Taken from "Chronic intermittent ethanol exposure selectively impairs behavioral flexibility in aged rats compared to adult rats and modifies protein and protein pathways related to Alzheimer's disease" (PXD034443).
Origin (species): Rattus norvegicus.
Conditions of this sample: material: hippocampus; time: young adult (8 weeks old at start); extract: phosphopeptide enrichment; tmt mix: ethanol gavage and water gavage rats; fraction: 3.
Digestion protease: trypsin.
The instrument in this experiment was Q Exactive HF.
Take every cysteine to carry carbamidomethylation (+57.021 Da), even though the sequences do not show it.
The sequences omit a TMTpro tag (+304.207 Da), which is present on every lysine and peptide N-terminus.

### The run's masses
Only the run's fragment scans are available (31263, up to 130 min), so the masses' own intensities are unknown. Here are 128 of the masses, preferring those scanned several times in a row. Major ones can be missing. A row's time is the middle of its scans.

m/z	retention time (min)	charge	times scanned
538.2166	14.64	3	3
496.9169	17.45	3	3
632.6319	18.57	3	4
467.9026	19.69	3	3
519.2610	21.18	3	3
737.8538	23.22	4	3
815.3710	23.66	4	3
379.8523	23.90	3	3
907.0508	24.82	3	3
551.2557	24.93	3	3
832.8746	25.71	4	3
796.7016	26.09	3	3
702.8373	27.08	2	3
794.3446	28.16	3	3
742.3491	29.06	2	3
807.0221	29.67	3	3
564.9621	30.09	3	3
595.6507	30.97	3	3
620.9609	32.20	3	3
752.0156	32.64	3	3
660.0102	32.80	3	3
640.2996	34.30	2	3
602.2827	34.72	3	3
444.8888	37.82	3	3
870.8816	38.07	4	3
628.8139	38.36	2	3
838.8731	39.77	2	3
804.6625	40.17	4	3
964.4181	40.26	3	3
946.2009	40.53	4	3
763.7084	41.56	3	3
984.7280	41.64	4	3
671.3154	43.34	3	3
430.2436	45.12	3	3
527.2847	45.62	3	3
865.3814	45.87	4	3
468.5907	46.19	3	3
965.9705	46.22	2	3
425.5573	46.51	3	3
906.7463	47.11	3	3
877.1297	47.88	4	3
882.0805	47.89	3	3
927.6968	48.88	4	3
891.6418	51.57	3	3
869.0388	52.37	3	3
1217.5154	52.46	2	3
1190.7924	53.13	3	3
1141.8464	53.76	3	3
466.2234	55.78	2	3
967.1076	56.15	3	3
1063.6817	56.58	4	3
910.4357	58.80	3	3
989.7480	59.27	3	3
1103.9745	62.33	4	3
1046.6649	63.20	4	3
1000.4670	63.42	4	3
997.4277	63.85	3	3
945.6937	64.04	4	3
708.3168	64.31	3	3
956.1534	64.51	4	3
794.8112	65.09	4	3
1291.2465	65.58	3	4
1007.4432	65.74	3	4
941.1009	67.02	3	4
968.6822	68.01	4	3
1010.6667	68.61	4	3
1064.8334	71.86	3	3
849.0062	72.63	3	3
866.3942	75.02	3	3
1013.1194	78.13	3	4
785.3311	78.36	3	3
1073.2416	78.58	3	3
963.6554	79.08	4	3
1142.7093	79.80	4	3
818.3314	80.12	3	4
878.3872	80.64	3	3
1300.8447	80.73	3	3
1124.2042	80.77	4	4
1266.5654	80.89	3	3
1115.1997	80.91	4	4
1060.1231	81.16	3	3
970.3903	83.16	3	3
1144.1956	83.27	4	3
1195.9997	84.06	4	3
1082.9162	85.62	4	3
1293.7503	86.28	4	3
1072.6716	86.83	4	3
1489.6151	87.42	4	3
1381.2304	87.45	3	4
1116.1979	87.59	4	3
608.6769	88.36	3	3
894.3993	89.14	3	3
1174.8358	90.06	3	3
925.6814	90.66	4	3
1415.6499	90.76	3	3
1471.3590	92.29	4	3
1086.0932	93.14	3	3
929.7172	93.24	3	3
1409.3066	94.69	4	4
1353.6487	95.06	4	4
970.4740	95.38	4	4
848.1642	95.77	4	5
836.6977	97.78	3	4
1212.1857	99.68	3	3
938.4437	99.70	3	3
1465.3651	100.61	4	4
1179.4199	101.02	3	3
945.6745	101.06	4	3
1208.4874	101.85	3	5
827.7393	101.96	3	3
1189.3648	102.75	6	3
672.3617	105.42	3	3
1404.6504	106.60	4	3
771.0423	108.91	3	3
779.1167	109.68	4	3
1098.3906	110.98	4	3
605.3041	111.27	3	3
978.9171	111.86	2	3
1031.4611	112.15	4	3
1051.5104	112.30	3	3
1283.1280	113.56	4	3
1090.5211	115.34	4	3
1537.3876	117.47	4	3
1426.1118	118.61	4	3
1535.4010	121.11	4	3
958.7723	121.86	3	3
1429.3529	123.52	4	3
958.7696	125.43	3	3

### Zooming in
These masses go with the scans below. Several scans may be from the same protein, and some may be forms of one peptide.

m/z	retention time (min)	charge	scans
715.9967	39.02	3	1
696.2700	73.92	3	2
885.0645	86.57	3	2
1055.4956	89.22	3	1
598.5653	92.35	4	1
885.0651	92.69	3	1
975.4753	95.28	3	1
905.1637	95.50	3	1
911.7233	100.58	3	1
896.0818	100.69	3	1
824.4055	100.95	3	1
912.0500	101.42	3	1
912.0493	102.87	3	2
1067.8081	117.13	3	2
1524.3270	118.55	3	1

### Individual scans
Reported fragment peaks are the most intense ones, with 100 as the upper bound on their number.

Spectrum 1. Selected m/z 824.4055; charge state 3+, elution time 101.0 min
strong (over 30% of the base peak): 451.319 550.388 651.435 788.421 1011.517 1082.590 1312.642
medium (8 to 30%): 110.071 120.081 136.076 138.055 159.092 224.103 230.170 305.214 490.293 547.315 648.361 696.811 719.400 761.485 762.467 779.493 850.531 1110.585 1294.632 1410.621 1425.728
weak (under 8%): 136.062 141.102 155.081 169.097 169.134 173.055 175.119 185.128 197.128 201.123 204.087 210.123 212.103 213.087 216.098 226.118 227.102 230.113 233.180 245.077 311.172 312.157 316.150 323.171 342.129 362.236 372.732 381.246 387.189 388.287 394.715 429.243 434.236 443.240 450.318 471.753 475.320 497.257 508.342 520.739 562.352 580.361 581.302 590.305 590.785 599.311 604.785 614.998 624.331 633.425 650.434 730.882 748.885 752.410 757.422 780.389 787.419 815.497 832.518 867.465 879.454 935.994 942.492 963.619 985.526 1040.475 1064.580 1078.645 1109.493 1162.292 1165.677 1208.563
Match: GQGTAS(ph)PGS(ph)VSDLAQTVK
Probability correct: 99%
Peak identities: {"155.081": "int. PG", "185.128": "int. LA", "201.123": "int. TV", "212.103": "int. QT-18", "230.113": "int. QT", "305.214": "cleaved tag", "316.150": "int. SDL", "362.236": "b1", "381.246": "y4-18^2", "387.189": "int. SDLA", "451.319": "y1", "490.293": "b2", "547.315": "b3", "550.388": "y2", "633.425": "y3-18", "648.361": "b4", "651.435": "y3", "719.400": "b5", "761.485": "y4-18", "762.467": "y4-17", "779.493": "y4", "788.421": "b6-98", "832.518": "y5-18", "850.531": "y5", "942.492": "b8-98", "963.619": "y6", "1040.475": "b8", "1078.645": "y7", "1109.493": "b9-98", "1165.677": "y8", "1208.563": "b10-98", "1410.621": "b12-98"}

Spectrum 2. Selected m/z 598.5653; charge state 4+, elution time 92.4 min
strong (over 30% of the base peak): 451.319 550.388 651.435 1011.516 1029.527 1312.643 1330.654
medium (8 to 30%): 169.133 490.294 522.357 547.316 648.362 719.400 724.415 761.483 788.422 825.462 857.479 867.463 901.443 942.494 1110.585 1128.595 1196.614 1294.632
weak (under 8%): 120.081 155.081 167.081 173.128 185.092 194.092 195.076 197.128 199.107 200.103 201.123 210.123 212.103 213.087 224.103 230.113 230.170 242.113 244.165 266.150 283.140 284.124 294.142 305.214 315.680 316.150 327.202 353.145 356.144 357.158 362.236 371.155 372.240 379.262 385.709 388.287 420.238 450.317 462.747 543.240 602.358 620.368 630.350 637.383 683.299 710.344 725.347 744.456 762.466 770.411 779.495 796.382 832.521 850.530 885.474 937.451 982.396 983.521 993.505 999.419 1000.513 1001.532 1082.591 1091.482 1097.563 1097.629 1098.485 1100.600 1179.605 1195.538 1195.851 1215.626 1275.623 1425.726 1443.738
Against scan 1, this peptide measures about 79.96 Da lighter. Recurring here: that scan's b3, b4, b5, y1, y2, y3, y4 and y5.
Match: GQGTAS(ph)PGSVSDLAQTVK
Probability correct: 98%
Peak identities: {"155.081": "int. PG", "173.128": "int. TV-28", "200.103": "int. AQ", "201.123": "int. TV", "212.103": "int. QT-18", "224.103": "int. PGS-18", "230.113": "int. QT", "242.113": "int. PGS", "305.214": "cleaved tag", "316.150": "int. SDL", "362.236": "b1", "451.319": "y1", "490.294": "b2", "543.240": "int. PGSVSD", "547.316": "b3", "550.388": "y2", "620.368": "a4", "630.350": "b4-18", "648.362": "b4", "651.435": "y3", "719.400": "b5", "761.483": "y4-18", "762.466": "y4-17", "779.495": "y4", "788.422": "b6-98", "832.521": "y5-18", "850.530": "y5", "885.474": "b7-98", "942.494": "b8-98", "1029.527": "b9-98", "1128.595": "b10-98", "1215.626": "b11-98", "1330.654": "b12-98", "1443.738": "b13-98"}

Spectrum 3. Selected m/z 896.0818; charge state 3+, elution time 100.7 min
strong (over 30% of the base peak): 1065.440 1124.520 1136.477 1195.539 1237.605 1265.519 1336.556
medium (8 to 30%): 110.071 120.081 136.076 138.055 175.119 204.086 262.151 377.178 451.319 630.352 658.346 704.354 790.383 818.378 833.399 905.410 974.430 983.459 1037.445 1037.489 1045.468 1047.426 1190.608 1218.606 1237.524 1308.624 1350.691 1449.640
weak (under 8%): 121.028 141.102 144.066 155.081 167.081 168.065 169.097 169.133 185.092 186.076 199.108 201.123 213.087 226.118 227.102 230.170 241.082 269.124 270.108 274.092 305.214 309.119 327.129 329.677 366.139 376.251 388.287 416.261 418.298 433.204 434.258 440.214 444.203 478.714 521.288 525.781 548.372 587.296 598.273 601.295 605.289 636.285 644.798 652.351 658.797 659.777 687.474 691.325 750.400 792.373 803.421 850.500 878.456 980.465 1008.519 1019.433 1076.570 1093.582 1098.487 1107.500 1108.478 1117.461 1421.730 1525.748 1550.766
Match: ESHCSCAEALLSGFEVIDDSR
Probability correct: 99%
Peak identities: {"110.071": "imm H", "120.081": "imm F", "175.119": "y1", "201.123": "int. LS", "262.151": "y2", "305.214": "cleaved tag", "329.677": "b3^2", "377.178": "y3", "433.204": "int. GFEV", "434.258": "b1", "444.203": "b5-18^2", "521.288": "b2", "605.289": "y5", "630.352": "a3", "658.346": "b3", "659.777": "b9-18^2", "704.354": "y6", "790.383": "a4", "818.378": "b4", "833.399": "y7", "905.410": "b5", "980.465": "y8", "1037.445": "a6", "1037.489": "y9", "1047.426": "b6-18", "1065.440": "b6", "1107.500": "y10-17", "1108.478": "a7", "1124.520": "y10", "1136.477": "b7", "1237.524": "a8", "1237.605": "y11", "1265.519": "b8", "1336.556": "b9", "1350.691": "y12", "1421.730": "y13", "1449.640": "b10", "1550.766": "y14"}

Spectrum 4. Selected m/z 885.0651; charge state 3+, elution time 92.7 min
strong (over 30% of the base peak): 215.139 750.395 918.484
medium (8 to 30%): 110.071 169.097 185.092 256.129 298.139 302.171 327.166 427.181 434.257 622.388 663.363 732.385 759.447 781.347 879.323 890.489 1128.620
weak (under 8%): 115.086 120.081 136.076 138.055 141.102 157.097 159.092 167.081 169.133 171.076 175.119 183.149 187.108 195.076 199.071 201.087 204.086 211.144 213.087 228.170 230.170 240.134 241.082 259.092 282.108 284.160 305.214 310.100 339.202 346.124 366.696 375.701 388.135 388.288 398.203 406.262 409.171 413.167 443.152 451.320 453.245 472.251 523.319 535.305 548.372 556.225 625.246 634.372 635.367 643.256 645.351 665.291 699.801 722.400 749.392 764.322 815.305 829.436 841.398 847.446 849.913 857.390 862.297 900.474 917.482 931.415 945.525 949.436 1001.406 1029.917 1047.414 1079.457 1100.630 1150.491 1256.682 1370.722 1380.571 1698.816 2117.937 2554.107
Match: ETQSPAPLQNSS(ph)GDPAEEESPV
Probability correct: 50%
Other contenders: ETQSPAPLQNS(ph)SGDPAEEESPV (50%)
Peak identities for the leading candidate: {"141.102": "int. PA-28", "157.097": "int. SP-28", "167.081": "int. SP-18", "169.097": "int. PA", "183.149": "int. PL-28", "185.092": "int. SP", "201.087": "int. AE", "211.144": "int. PL", "213.087": "int. DP", "215.139": "y2", "241.082": "int. EE-18", "256.129": "int. SPA", "259.092": "int. EE", "284.160": "y3-18", "298.139": "int. PAE", "302.171": "y3", "305.214": "cleaved tag", "339.202": "int. PLQ", "346.124": "int. EES", "388.135": "int. EEE", "406.262": "a1", "413.167": "int. DPAE", "427.181": "int. PAEE", "434.257": "b1", "453.245": "int. PLQN", "535.305": "b2", "556.225": "int. PAEEE", "635.367": "a3", "643.256": "int. PAEEES", "645.351": "b3-18", "663.363": "b3", "722.400": "a4", "732.385": "b4-18", "750.395": "b4", "829.436": "b5-18", "847.446": "b5", "857.390": "y8", "890.489": "a6", "900.474": "b6-18", "918.484": "b6", "1100.630": "a8", "1128.620": "b8", "1256.682": "b9", "1370.722": "b10", "1698.816": "b14-98"}

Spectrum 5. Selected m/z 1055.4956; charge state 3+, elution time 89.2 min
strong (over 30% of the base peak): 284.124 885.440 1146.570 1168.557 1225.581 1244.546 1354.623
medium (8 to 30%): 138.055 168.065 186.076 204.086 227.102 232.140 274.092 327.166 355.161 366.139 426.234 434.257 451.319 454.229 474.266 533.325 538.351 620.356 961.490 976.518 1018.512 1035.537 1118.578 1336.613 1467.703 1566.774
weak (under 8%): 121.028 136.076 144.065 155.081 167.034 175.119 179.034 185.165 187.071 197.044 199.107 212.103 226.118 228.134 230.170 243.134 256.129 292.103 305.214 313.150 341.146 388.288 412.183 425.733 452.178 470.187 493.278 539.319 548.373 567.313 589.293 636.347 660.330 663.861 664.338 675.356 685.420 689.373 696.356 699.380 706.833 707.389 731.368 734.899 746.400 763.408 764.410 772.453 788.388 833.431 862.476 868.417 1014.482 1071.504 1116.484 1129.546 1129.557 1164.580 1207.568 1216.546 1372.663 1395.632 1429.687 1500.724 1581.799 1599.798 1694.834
Match: EVSSGS(ph)QGQPEGAVIEGPGEPGAADLEGR
Probability correct: 99%
Peak identities: {"155.081": "int. GP", "175.119": "y1", "187.071": "int. EG", "199.107": "int. PE-28", "212.103": "int. GPG", "226.118": "int. QP", "227.102": "int. PE", "228.134": "int. GAV", "232.140": "y2", "243.134": "int. IE", "284.124": "int. PEG", "305.214": "cleaved tag", "341.146": "int. EGPG", "355.161": "int. QPE", "412.183": "int. GQPE", "434.257": "b1", "454.229": "int. PEGAV", "474.266": "y4", "533.325": "b2", "567.313": "int. PEGAVI", "589.293": "y5", "620.356": "b3", "660.330": "y6", "689.373": "b4-18", "707.389": "b4", "731.368": "y7", "746.400": "b5-18", "764.410": "b5", "788.388": "y8", "833.431": "b6-98", "868.417": "y9-17", "885.440": "y9", "961.490": "b7-98", "1014.482": "y10", "1018.512": "b8-98", "1071.504": "y11", "1116.484": "b8", "1146.570": "b9-98", "1168.557": "y12", "1207.568": "y13-18", "1216.546": "a9", "1225.581": "y13", "1244.546": "b9", "1336.613": "y14-18", "1354.623": "y14", "1372.663": "b11-98", "1429.687": "b12-98", "1467.703": "y15", "1500.724": "b13-98", "1566.774": "y16", "1599.798": "b14-98", "1694.834": "y18"}

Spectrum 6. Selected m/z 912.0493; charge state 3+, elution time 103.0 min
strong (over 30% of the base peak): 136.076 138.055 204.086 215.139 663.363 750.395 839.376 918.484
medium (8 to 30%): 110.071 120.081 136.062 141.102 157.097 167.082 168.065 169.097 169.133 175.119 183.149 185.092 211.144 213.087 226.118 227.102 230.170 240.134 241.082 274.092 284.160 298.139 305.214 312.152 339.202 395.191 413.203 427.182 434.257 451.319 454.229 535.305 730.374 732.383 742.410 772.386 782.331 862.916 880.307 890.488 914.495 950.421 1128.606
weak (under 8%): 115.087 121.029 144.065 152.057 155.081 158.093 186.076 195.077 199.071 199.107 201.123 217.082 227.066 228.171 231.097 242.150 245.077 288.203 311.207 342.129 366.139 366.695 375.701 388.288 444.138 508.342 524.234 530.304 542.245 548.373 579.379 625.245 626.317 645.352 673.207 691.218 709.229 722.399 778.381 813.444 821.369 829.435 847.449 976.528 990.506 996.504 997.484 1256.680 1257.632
Match: ETQSPAPLQNS(ph)SGDPAEEES(ph)PV at M+1
Probability correct: 30%
Other contenders: ETQSPAPLQNSS(ph)GDPAEEES(ph)PV at M+1 (30%); ETQSPAPLQN(deam)S(ph)S(ph)GDPAEEESPV (25%)
Peak identities for the leading candidate: {"215.139": "y2", "284.160": "y3-98", "298.139": "int. PAE", "305.214": "cleaved tag", "339.202": "int. PLQ", "413.203": "y4-98", "427.182": "int. PAEE", "434.257": "b1", "535.305": "b2", "542.245": "y5-98", "645.352": "b3-18", "663.363": "b3", "722.399": "a4", "732.383": "b4-18", "750.395": "b4", "829.435": "b5-18", "839.376": "y8-98", "847.449": "b5", "890.488": "a6", "918.484": "b6", "1256.680": "b9"}

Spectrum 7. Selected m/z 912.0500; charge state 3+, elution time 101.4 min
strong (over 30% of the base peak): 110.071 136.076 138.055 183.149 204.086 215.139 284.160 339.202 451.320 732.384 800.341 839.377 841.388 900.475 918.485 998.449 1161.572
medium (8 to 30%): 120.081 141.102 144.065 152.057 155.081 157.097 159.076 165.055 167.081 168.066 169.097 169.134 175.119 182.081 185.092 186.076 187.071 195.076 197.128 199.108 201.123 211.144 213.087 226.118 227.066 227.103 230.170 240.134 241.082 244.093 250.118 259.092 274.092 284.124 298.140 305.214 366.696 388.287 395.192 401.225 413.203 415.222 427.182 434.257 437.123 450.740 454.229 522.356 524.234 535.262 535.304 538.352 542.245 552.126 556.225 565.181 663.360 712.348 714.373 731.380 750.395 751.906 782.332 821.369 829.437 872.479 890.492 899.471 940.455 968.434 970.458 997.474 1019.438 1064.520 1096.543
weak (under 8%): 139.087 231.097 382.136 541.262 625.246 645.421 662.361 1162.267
Match: ETQS(ph)PAPLQN(deam)SSGDPAEEES(ph)PV
Probability correct: 70%
Other contenders: ETQS(ph)PAPLQ(deam)NSSGDPAEEES(ph)PV (15%); ETQS(ph)PAPLQNSSGDPAEEES(ph)PV at M+1 (5%)
Peak identities for the leading candidate: {"197.128": "y2-18", "215.139": "y2", "284.124": "int. DPA", "284.160": "y3-98", "298.140": "int. PAE", "305.214": "cleaved tag", "339.202": "int. PLQ", "382.136": "y3", "413.203": "y4-98", "427.182": "int. PAEE", "434.257": "b1", "454.229": "int. PLQN(deam)", "535.304": "b2", "541.262": "int. PLQN(deam)S", "542.245": "y5-98", "556.225": "int. PAEEE", "663.360": "b3", "732.384": "b4-98", "829.437": "b5-98", "839.377": "y8-98", "900.475": "b6-98", "970.458": "a6", "998.449": "b6"}

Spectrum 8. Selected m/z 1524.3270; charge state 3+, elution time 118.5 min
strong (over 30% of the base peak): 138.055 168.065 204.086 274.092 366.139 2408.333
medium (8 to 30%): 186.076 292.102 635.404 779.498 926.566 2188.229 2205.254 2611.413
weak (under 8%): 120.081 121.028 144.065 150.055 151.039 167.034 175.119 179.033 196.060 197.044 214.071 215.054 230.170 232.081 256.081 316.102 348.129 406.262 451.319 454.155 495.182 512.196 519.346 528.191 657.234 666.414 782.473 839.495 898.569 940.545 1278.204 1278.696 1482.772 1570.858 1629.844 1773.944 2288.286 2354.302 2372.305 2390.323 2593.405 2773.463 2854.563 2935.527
Match: unknown

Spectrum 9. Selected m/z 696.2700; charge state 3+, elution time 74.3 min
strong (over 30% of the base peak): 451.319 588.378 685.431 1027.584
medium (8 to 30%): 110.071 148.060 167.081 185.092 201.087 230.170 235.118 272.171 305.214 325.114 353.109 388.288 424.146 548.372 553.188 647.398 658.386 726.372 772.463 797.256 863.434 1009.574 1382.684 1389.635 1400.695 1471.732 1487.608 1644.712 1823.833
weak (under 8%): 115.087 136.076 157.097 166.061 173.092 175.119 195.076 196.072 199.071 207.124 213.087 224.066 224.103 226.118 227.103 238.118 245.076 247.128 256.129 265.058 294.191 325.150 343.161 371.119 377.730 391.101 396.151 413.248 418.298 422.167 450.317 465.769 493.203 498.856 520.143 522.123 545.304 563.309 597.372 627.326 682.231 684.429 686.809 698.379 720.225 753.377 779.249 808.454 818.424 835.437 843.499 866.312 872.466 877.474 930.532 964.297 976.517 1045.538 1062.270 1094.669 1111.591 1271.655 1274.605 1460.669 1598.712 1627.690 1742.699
Match: GSNYHLS(ph)DNDAS(ph)DVE
Probability correct: 99%
Peak identities: {"110.071": "imm H", "136.076": "imm Y", "148.060": "y1", "247.128": "y2", "305.214": "cleaved tag", "545.304": "b3-18", "563.309": "b3", "698.379": "a4", "726.372": "b4", "835.437": "a5", "863.434": "b5", "976.517": "b6", "1045.538": "b7-98", "1274.605": "b9-98", "1389.635": "b10-98", "1460.669": "b11-98", "1487.608": "b10", "1742.699": "b13-98"}

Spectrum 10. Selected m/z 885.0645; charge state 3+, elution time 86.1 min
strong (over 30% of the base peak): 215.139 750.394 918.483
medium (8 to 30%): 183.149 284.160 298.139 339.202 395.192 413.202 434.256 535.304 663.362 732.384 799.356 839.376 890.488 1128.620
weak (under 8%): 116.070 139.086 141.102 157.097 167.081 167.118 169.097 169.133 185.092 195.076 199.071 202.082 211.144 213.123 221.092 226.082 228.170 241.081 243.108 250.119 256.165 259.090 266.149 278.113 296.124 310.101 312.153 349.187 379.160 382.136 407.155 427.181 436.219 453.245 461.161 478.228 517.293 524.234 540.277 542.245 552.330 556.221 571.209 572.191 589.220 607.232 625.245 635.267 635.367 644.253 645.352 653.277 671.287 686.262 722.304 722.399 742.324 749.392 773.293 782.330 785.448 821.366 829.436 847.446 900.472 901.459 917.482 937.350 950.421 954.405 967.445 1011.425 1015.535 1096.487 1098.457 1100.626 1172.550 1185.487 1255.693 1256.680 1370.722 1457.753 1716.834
Match: ETQSPAPLQNSSGDPAEEES(ph)PV
Probability correct: 99%
Peak identities: {"141.102": "int. PA-28", "157.097": "int. SP-28", "167.081": "int. SP-18", "169.097": "int. PA", "183.149": "int. PL-28", "185.092": "int. SP", "202.082": "int. NS", "211.144": "int. PL", "215.139": "y2", "241.081": "int. EE-18", "243.108": "int. QN", "259.090": "int. EE", "266.149": "int. PAP", "284.160": "y3-98", "298.139": "int. PAE", "339.202": "int. PLQ", "382.136": "y3", "413.202": "y4-98", "427.181": "int. PAEE", "434.256": "b1", "453.245": "int. PLQN", "517.293": "b2-18", "535.304": "b2", "540.277": "int. PLQNS", "542.245": "y5-98", "556.221": "int. PAEEE", "635.367": "a3", "645.352": "b3-18", "663.362": "b3", "671.287": "y6-98", "722.399": "a4", "732.384": "b4-18", "742.324": "y7-98", "750.394": "b4", "829.436": "b5-18", "839.376": "y8-98", "847.446": "b5", "890.488": "a6", "900.472": "b6-18", "901.459": "b6-17", "918.483": "b6", "937.350": "y8", "954.405": "y9-98", "1011.425": "y10-98", "1015.535": "b7", "1098.457": "y11-98", "1100.626": "a8", "1128.620": "b8", "1185.487": "y12-98", "1256.680": "b9", "1370.722": "b10", "1457.753": "b11", "1716.834": "b14"}

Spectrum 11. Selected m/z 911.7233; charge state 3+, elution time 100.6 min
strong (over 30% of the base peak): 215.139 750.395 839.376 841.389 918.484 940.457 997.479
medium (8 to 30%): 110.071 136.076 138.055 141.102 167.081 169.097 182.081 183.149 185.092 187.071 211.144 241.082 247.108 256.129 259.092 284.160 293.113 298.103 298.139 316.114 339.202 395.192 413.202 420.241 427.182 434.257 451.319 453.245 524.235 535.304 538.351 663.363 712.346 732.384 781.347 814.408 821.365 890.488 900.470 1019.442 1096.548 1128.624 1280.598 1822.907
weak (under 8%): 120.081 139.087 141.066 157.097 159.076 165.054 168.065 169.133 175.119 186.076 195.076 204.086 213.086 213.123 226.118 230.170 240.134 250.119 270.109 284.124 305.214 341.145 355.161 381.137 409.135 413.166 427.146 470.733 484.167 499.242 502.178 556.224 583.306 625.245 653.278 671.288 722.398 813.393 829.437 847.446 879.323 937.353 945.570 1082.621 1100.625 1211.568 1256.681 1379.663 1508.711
Relative to scan 10, the neutral mass is about 79.98 Da heavier. Recurring here: scan 10's b3, b4, b5, b6, b8, b9, y2 and y8.
Match: ETQSPAPLQNS(ph)SGDPAEEES(ph)PV
Probability correct: 60%
Other contenders: ETQSPAPLQNSS(ph)GDPAEEES(ph)PV (40%)
Peak identities for the leading candidate: {"215.139": "y2", "256.129": "int. SPA", "270.109": "int. GDP", "284.124": "int. DPA", "284.160": "y3-98", "298.139": "int. PAE", "305.214": "cleaved tag", "339.202": "int. PLQ", "341.145": "int. GDPA", "413.166": "int. DPAE", "413.202": "y4-98", "427.182": "int. PAEE", "434.257": "b1", "453.245": "int. PLQN", "535.304": "b2", "556.224": "int. PAEEE", "663.363": "b3", "671.288": "y6-98", "722.398": "a4", "732.384": "b4-18", "750.395": "b4", "829.437": "b5-18", "839.376": "y8-98", "847.446": "b5", "890.488": "a6", "900.470": "b6-18", "918.484": "b6", "937.353": "y8", "1100.625": "a8", "1128.624": "b8", "1256.681": "b9"}

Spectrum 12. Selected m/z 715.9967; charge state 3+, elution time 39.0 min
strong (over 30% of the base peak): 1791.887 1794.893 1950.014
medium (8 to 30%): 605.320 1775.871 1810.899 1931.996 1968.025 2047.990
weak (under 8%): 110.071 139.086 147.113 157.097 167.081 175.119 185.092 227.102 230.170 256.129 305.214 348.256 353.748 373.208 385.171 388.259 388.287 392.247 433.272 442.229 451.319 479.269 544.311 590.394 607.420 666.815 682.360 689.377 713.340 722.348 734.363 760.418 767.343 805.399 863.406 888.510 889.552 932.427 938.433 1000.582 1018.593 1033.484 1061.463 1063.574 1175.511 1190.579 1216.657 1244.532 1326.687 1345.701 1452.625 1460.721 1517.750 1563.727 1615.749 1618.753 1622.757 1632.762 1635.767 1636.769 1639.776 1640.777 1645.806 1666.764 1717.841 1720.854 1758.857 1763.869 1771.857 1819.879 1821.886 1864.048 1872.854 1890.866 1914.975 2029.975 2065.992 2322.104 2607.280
Match: QGDEES(ph)ENS(ph)VKR
Probability correct: 90%
Peak identities: {"175.119": "y1", "305.214": "cleaved tag", "353.748": "y3^2", "388.259": "y4-98^2", "433.272": "b1", "590.394": "y2-17", "605.320": "b3", "607.420": "y2", "722.348": "y9-98^2", "734.363": "b4", "863.406": "b5", "889.552": "y5-98", "932.427": "b6-98", "1018.593": "y6-98", "1061.463": "b7-98", "1175.511": "b8-98"}

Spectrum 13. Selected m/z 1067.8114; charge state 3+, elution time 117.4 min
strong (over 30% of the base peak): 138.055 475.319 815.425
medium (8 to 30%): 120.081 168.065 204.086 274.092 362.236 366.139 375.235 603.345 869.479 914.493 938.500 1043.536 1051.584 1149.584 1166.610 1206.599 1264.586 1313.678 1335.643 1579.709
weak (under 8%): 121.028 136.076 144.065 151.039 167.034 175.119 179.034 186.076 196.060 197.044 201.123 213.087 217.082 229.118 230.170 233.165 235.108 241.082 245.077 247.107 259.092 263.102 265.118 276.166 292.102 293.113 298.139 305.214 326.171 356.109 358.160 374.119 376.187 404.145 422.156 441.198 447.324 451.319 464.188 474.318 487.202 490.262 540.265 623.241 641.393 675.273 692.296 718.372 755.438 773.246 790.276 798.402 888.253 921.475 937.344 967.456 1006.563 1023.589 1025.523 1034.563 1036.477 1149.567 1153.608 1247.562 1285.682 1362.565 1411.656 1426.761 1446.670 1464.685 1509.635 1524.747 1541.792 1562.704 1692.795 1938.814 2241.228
Match: GLPS(ph)NNS(ph)LDFLDEEYEVPDLDVTR
Probability correct: 99%
Peak identities: {"120.081": "imm F", "136.076": "imm Y", "175.119": "y1", "201.123": "int. VT", "213.087": "int. PD", "217.082": "int. DE-28", "229.118": "int. LD", "235.108": "int. DF-28", "241.082": "int. EE-18", "245.077": "int. DE", "259.092": "int. EE", "263.102": "int. DF", "265.118": "int. EY-28", "276.166": "y2", "293.113": "int. EY", "305.214": "cleaved tag", "326.171": "int. EVP", "356.109": "int. DEE-18", "358.160": "int. LDE", "362.236": "b1", "374.119": "int. DEE", "375.235": "y3", "376.187": "int. LDF", "404.145": "int. EEY-18", "422.156": "int. EEY", "441.198": "int. EVPD", "447.324": "a2", "475.319": "b2", "487.202": "int. LDEE", "490.262": "y4", "540.265": "int. PDLDV", "603.345": "y5", "641.393": "b4-98", "718.372": "y6", "755.438": "b5-98", "798.402": "y7-17", "815.425": "y7", "869.479": "b6-98", "914.493": "y8", "967.456": "b6", "1025.523": "y9-18", "1036.477": "b7-98", "1043.536": "y9", "1149.567": "b8-98", "1206.599": "y10", "1264.586": "b9-98", "1335.643": "y11", "1362.565": "b9", "1411.656": "b10-98", "1446.670": "y12-18", "1464.685": "y12", "1509.635": "b10", "1524.747": "b11-98", "1579.709": "y13", "1692.795": "y14"}

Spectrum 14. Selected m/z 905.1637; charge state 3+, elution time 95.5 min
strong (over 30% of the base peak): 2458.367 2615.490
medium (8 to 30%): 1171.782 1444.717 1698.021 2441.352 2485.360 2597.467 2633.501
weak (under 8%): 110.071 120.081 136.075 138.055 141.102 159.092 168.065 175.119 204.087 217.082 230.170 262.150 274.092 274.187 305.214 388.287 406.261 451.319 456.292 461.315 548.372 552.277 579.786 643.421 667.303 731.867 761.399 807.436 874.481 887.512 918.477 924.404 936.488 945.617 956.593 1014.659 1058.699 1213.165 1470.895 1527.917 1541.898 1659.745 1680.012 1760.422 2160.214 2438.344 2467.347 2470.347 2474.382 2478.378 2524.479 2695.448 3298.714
Match: RLS(ph)CDGLGPSDLLGKPLAR
Probability correct: 99%
Peak identities: {"175.119": "y1", "305.214": "cleaved tag", "456.292": "y4", "461.315": "b1", "643.421": "b3-98", "918.477": "b5-98", "945.617": "y6", "1058.699": "y7", "1171.782": "y8", "1444.717": "b11-98", "1470.895": "y11", "1527.917": "y12", "1680.012": "y14-18", "1698.021": "y14", "2160.214": "b15-98"}

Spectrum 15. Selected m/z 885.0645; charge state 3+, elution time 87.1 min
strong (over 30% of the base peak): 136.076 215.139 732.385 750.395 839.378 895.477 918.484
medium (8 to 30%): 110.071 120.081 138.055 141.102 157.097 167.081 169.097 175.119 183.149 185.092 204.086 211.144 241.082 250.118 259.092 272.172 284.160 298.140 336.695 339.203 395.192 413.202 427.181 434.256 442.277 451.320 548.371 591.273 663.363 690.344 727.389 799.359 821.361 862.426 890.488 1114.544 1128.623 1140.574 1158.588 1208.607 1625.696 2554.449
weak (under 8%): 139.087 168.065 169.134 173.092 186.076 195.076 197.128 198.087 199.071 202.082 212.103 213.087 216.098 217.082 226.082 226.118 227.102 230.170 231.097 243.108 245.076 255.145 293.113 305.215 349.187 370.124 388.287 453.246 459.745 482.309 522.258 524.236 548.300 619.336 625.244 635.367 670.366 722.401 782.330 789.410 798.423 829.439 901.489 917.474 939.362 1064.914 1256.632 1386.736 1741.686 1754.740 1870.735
The same precursor as scan 10. Shared peaks include that scan's b1, b3, b4, b6, b8 and y2.
Match: ETQSPAPLQNSSGDPAEEES(ph)PV
Probability correct: 85%
Peak identities: {"197.128": "y2-18", "215.139": "y2", "284.160": "y3-98", "298.140": "int. PAE", "305.215": "cleaved tag", "339.203": "int. PLQ", "413.202": "y4-98", "427.181": "int. PAEE", "434.256": "b1", "453.246": "int. PLQN", "635.367": "a3", "663.363": "b3", "722.401": "a4", "732.385": "b4-18", "750.395": "b4", "829.439": "b5-18", "839.378": "y8-98", "890.488": "a6", "918.484": "b6", "1128.623": "b8"}

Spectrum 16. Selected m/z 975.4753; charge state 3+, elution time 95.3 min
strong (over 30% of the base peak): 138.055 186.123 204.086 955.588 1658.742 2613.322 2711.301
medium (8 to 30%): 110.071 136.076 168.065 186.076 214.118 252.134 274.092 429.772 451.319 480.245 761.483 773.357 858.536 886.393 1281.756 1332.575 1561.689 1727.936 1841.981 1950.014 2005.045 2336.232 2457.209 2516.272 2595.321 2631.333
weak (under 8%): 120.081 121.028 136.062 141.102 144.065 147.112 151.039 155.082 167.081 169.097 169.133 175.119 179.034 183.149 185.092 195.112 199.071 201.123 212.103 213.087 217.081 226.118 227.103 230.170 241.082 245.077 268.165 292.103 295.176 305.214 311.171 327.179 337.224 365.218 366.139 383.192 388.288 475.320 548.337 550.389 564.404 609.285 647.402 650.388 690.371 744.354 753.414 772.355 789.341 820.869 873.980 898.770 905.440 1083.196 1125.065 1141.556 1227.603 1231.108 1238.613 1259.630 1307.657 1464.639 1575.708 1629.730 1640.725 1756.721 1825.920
Match: not identified

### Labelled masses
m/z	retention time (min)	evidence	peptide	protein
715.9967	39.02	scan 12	QGDEES(ph)ENS(ph)VKR	Adcy9
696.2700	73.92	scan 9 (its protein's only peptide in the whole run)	GSNYHLS(ph)DNDAS(ph)DVE	Slc2a13 (rests on one peptide)
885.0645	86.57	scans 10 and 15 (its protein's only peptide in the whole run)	ETQSPAPLQNSSGDPAEEES(ph)PV	Slc16a1 (rests on one peptide)
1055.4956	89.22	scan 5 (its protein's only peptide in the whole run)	EVSSGS(ph)QGQPEGAVIEGPGEPGAADLEGR	Clic6 (rests on one peptide)
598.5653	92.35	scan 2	GQGTAS(ph)PGSVSDLAQTVK	Adcy9
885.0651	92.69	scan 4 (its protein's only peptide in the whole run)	ETQSPAPLQNSS(ph)GDPAEEESPV (site uncertain)	Slc16a1 (rests on one peptide)
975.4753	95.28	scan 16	unlabelled	-
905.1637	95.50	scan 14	RLS(ph)CDGLGPSDLLGKPLAR	Pde2a
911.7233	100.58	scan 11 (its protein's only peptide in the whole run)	ETQSPAPLQNS(ph)SGDPAEEES(ph)PV (site uncertain)	Slc16a1 (rests on one peptide)
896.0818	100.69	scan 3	ESHCSCAEALLSGFEVIDDSR	Adcy9
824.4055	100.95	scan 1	GQGTAS(ph)PGS(ph)VSDLAQTVK	Adcy9
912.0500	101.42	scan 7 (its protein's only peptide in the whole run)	ETQS(ph)PAPLQN(deam)SSGDPAEEES(ph)PV (uncertain)	Slc16a1 (rests on one peptide)
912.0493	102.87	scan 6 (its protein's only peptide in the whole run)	ETQSPAPLQNS(ph)SGDPAEEES(ph)PV at M+1 (modification uncertain)	Slc16a1 (rests on one peptide)
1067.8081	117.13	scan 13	GLPS(ph)NNS(ph)LDFLDEEYEVPDLDVTR	Pde2a
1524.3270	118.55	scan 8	unlabelled	-

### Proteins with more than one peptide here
- Scans 1, 2, 3 and 12: 3 peptides of Adenylate cyclase type 9 (Adcy9, M0R5U4). These scans cover residues 349-360, 578-598 and 605-622 of its 1373 residues.
- Scans 13 and 14: 2 peptides of cGMP-dependent 3',5'-cyclic phosphodiesterase (Pde2a, Q01062). These scans cover residues 107-125 and 894-917 of its 928 residues.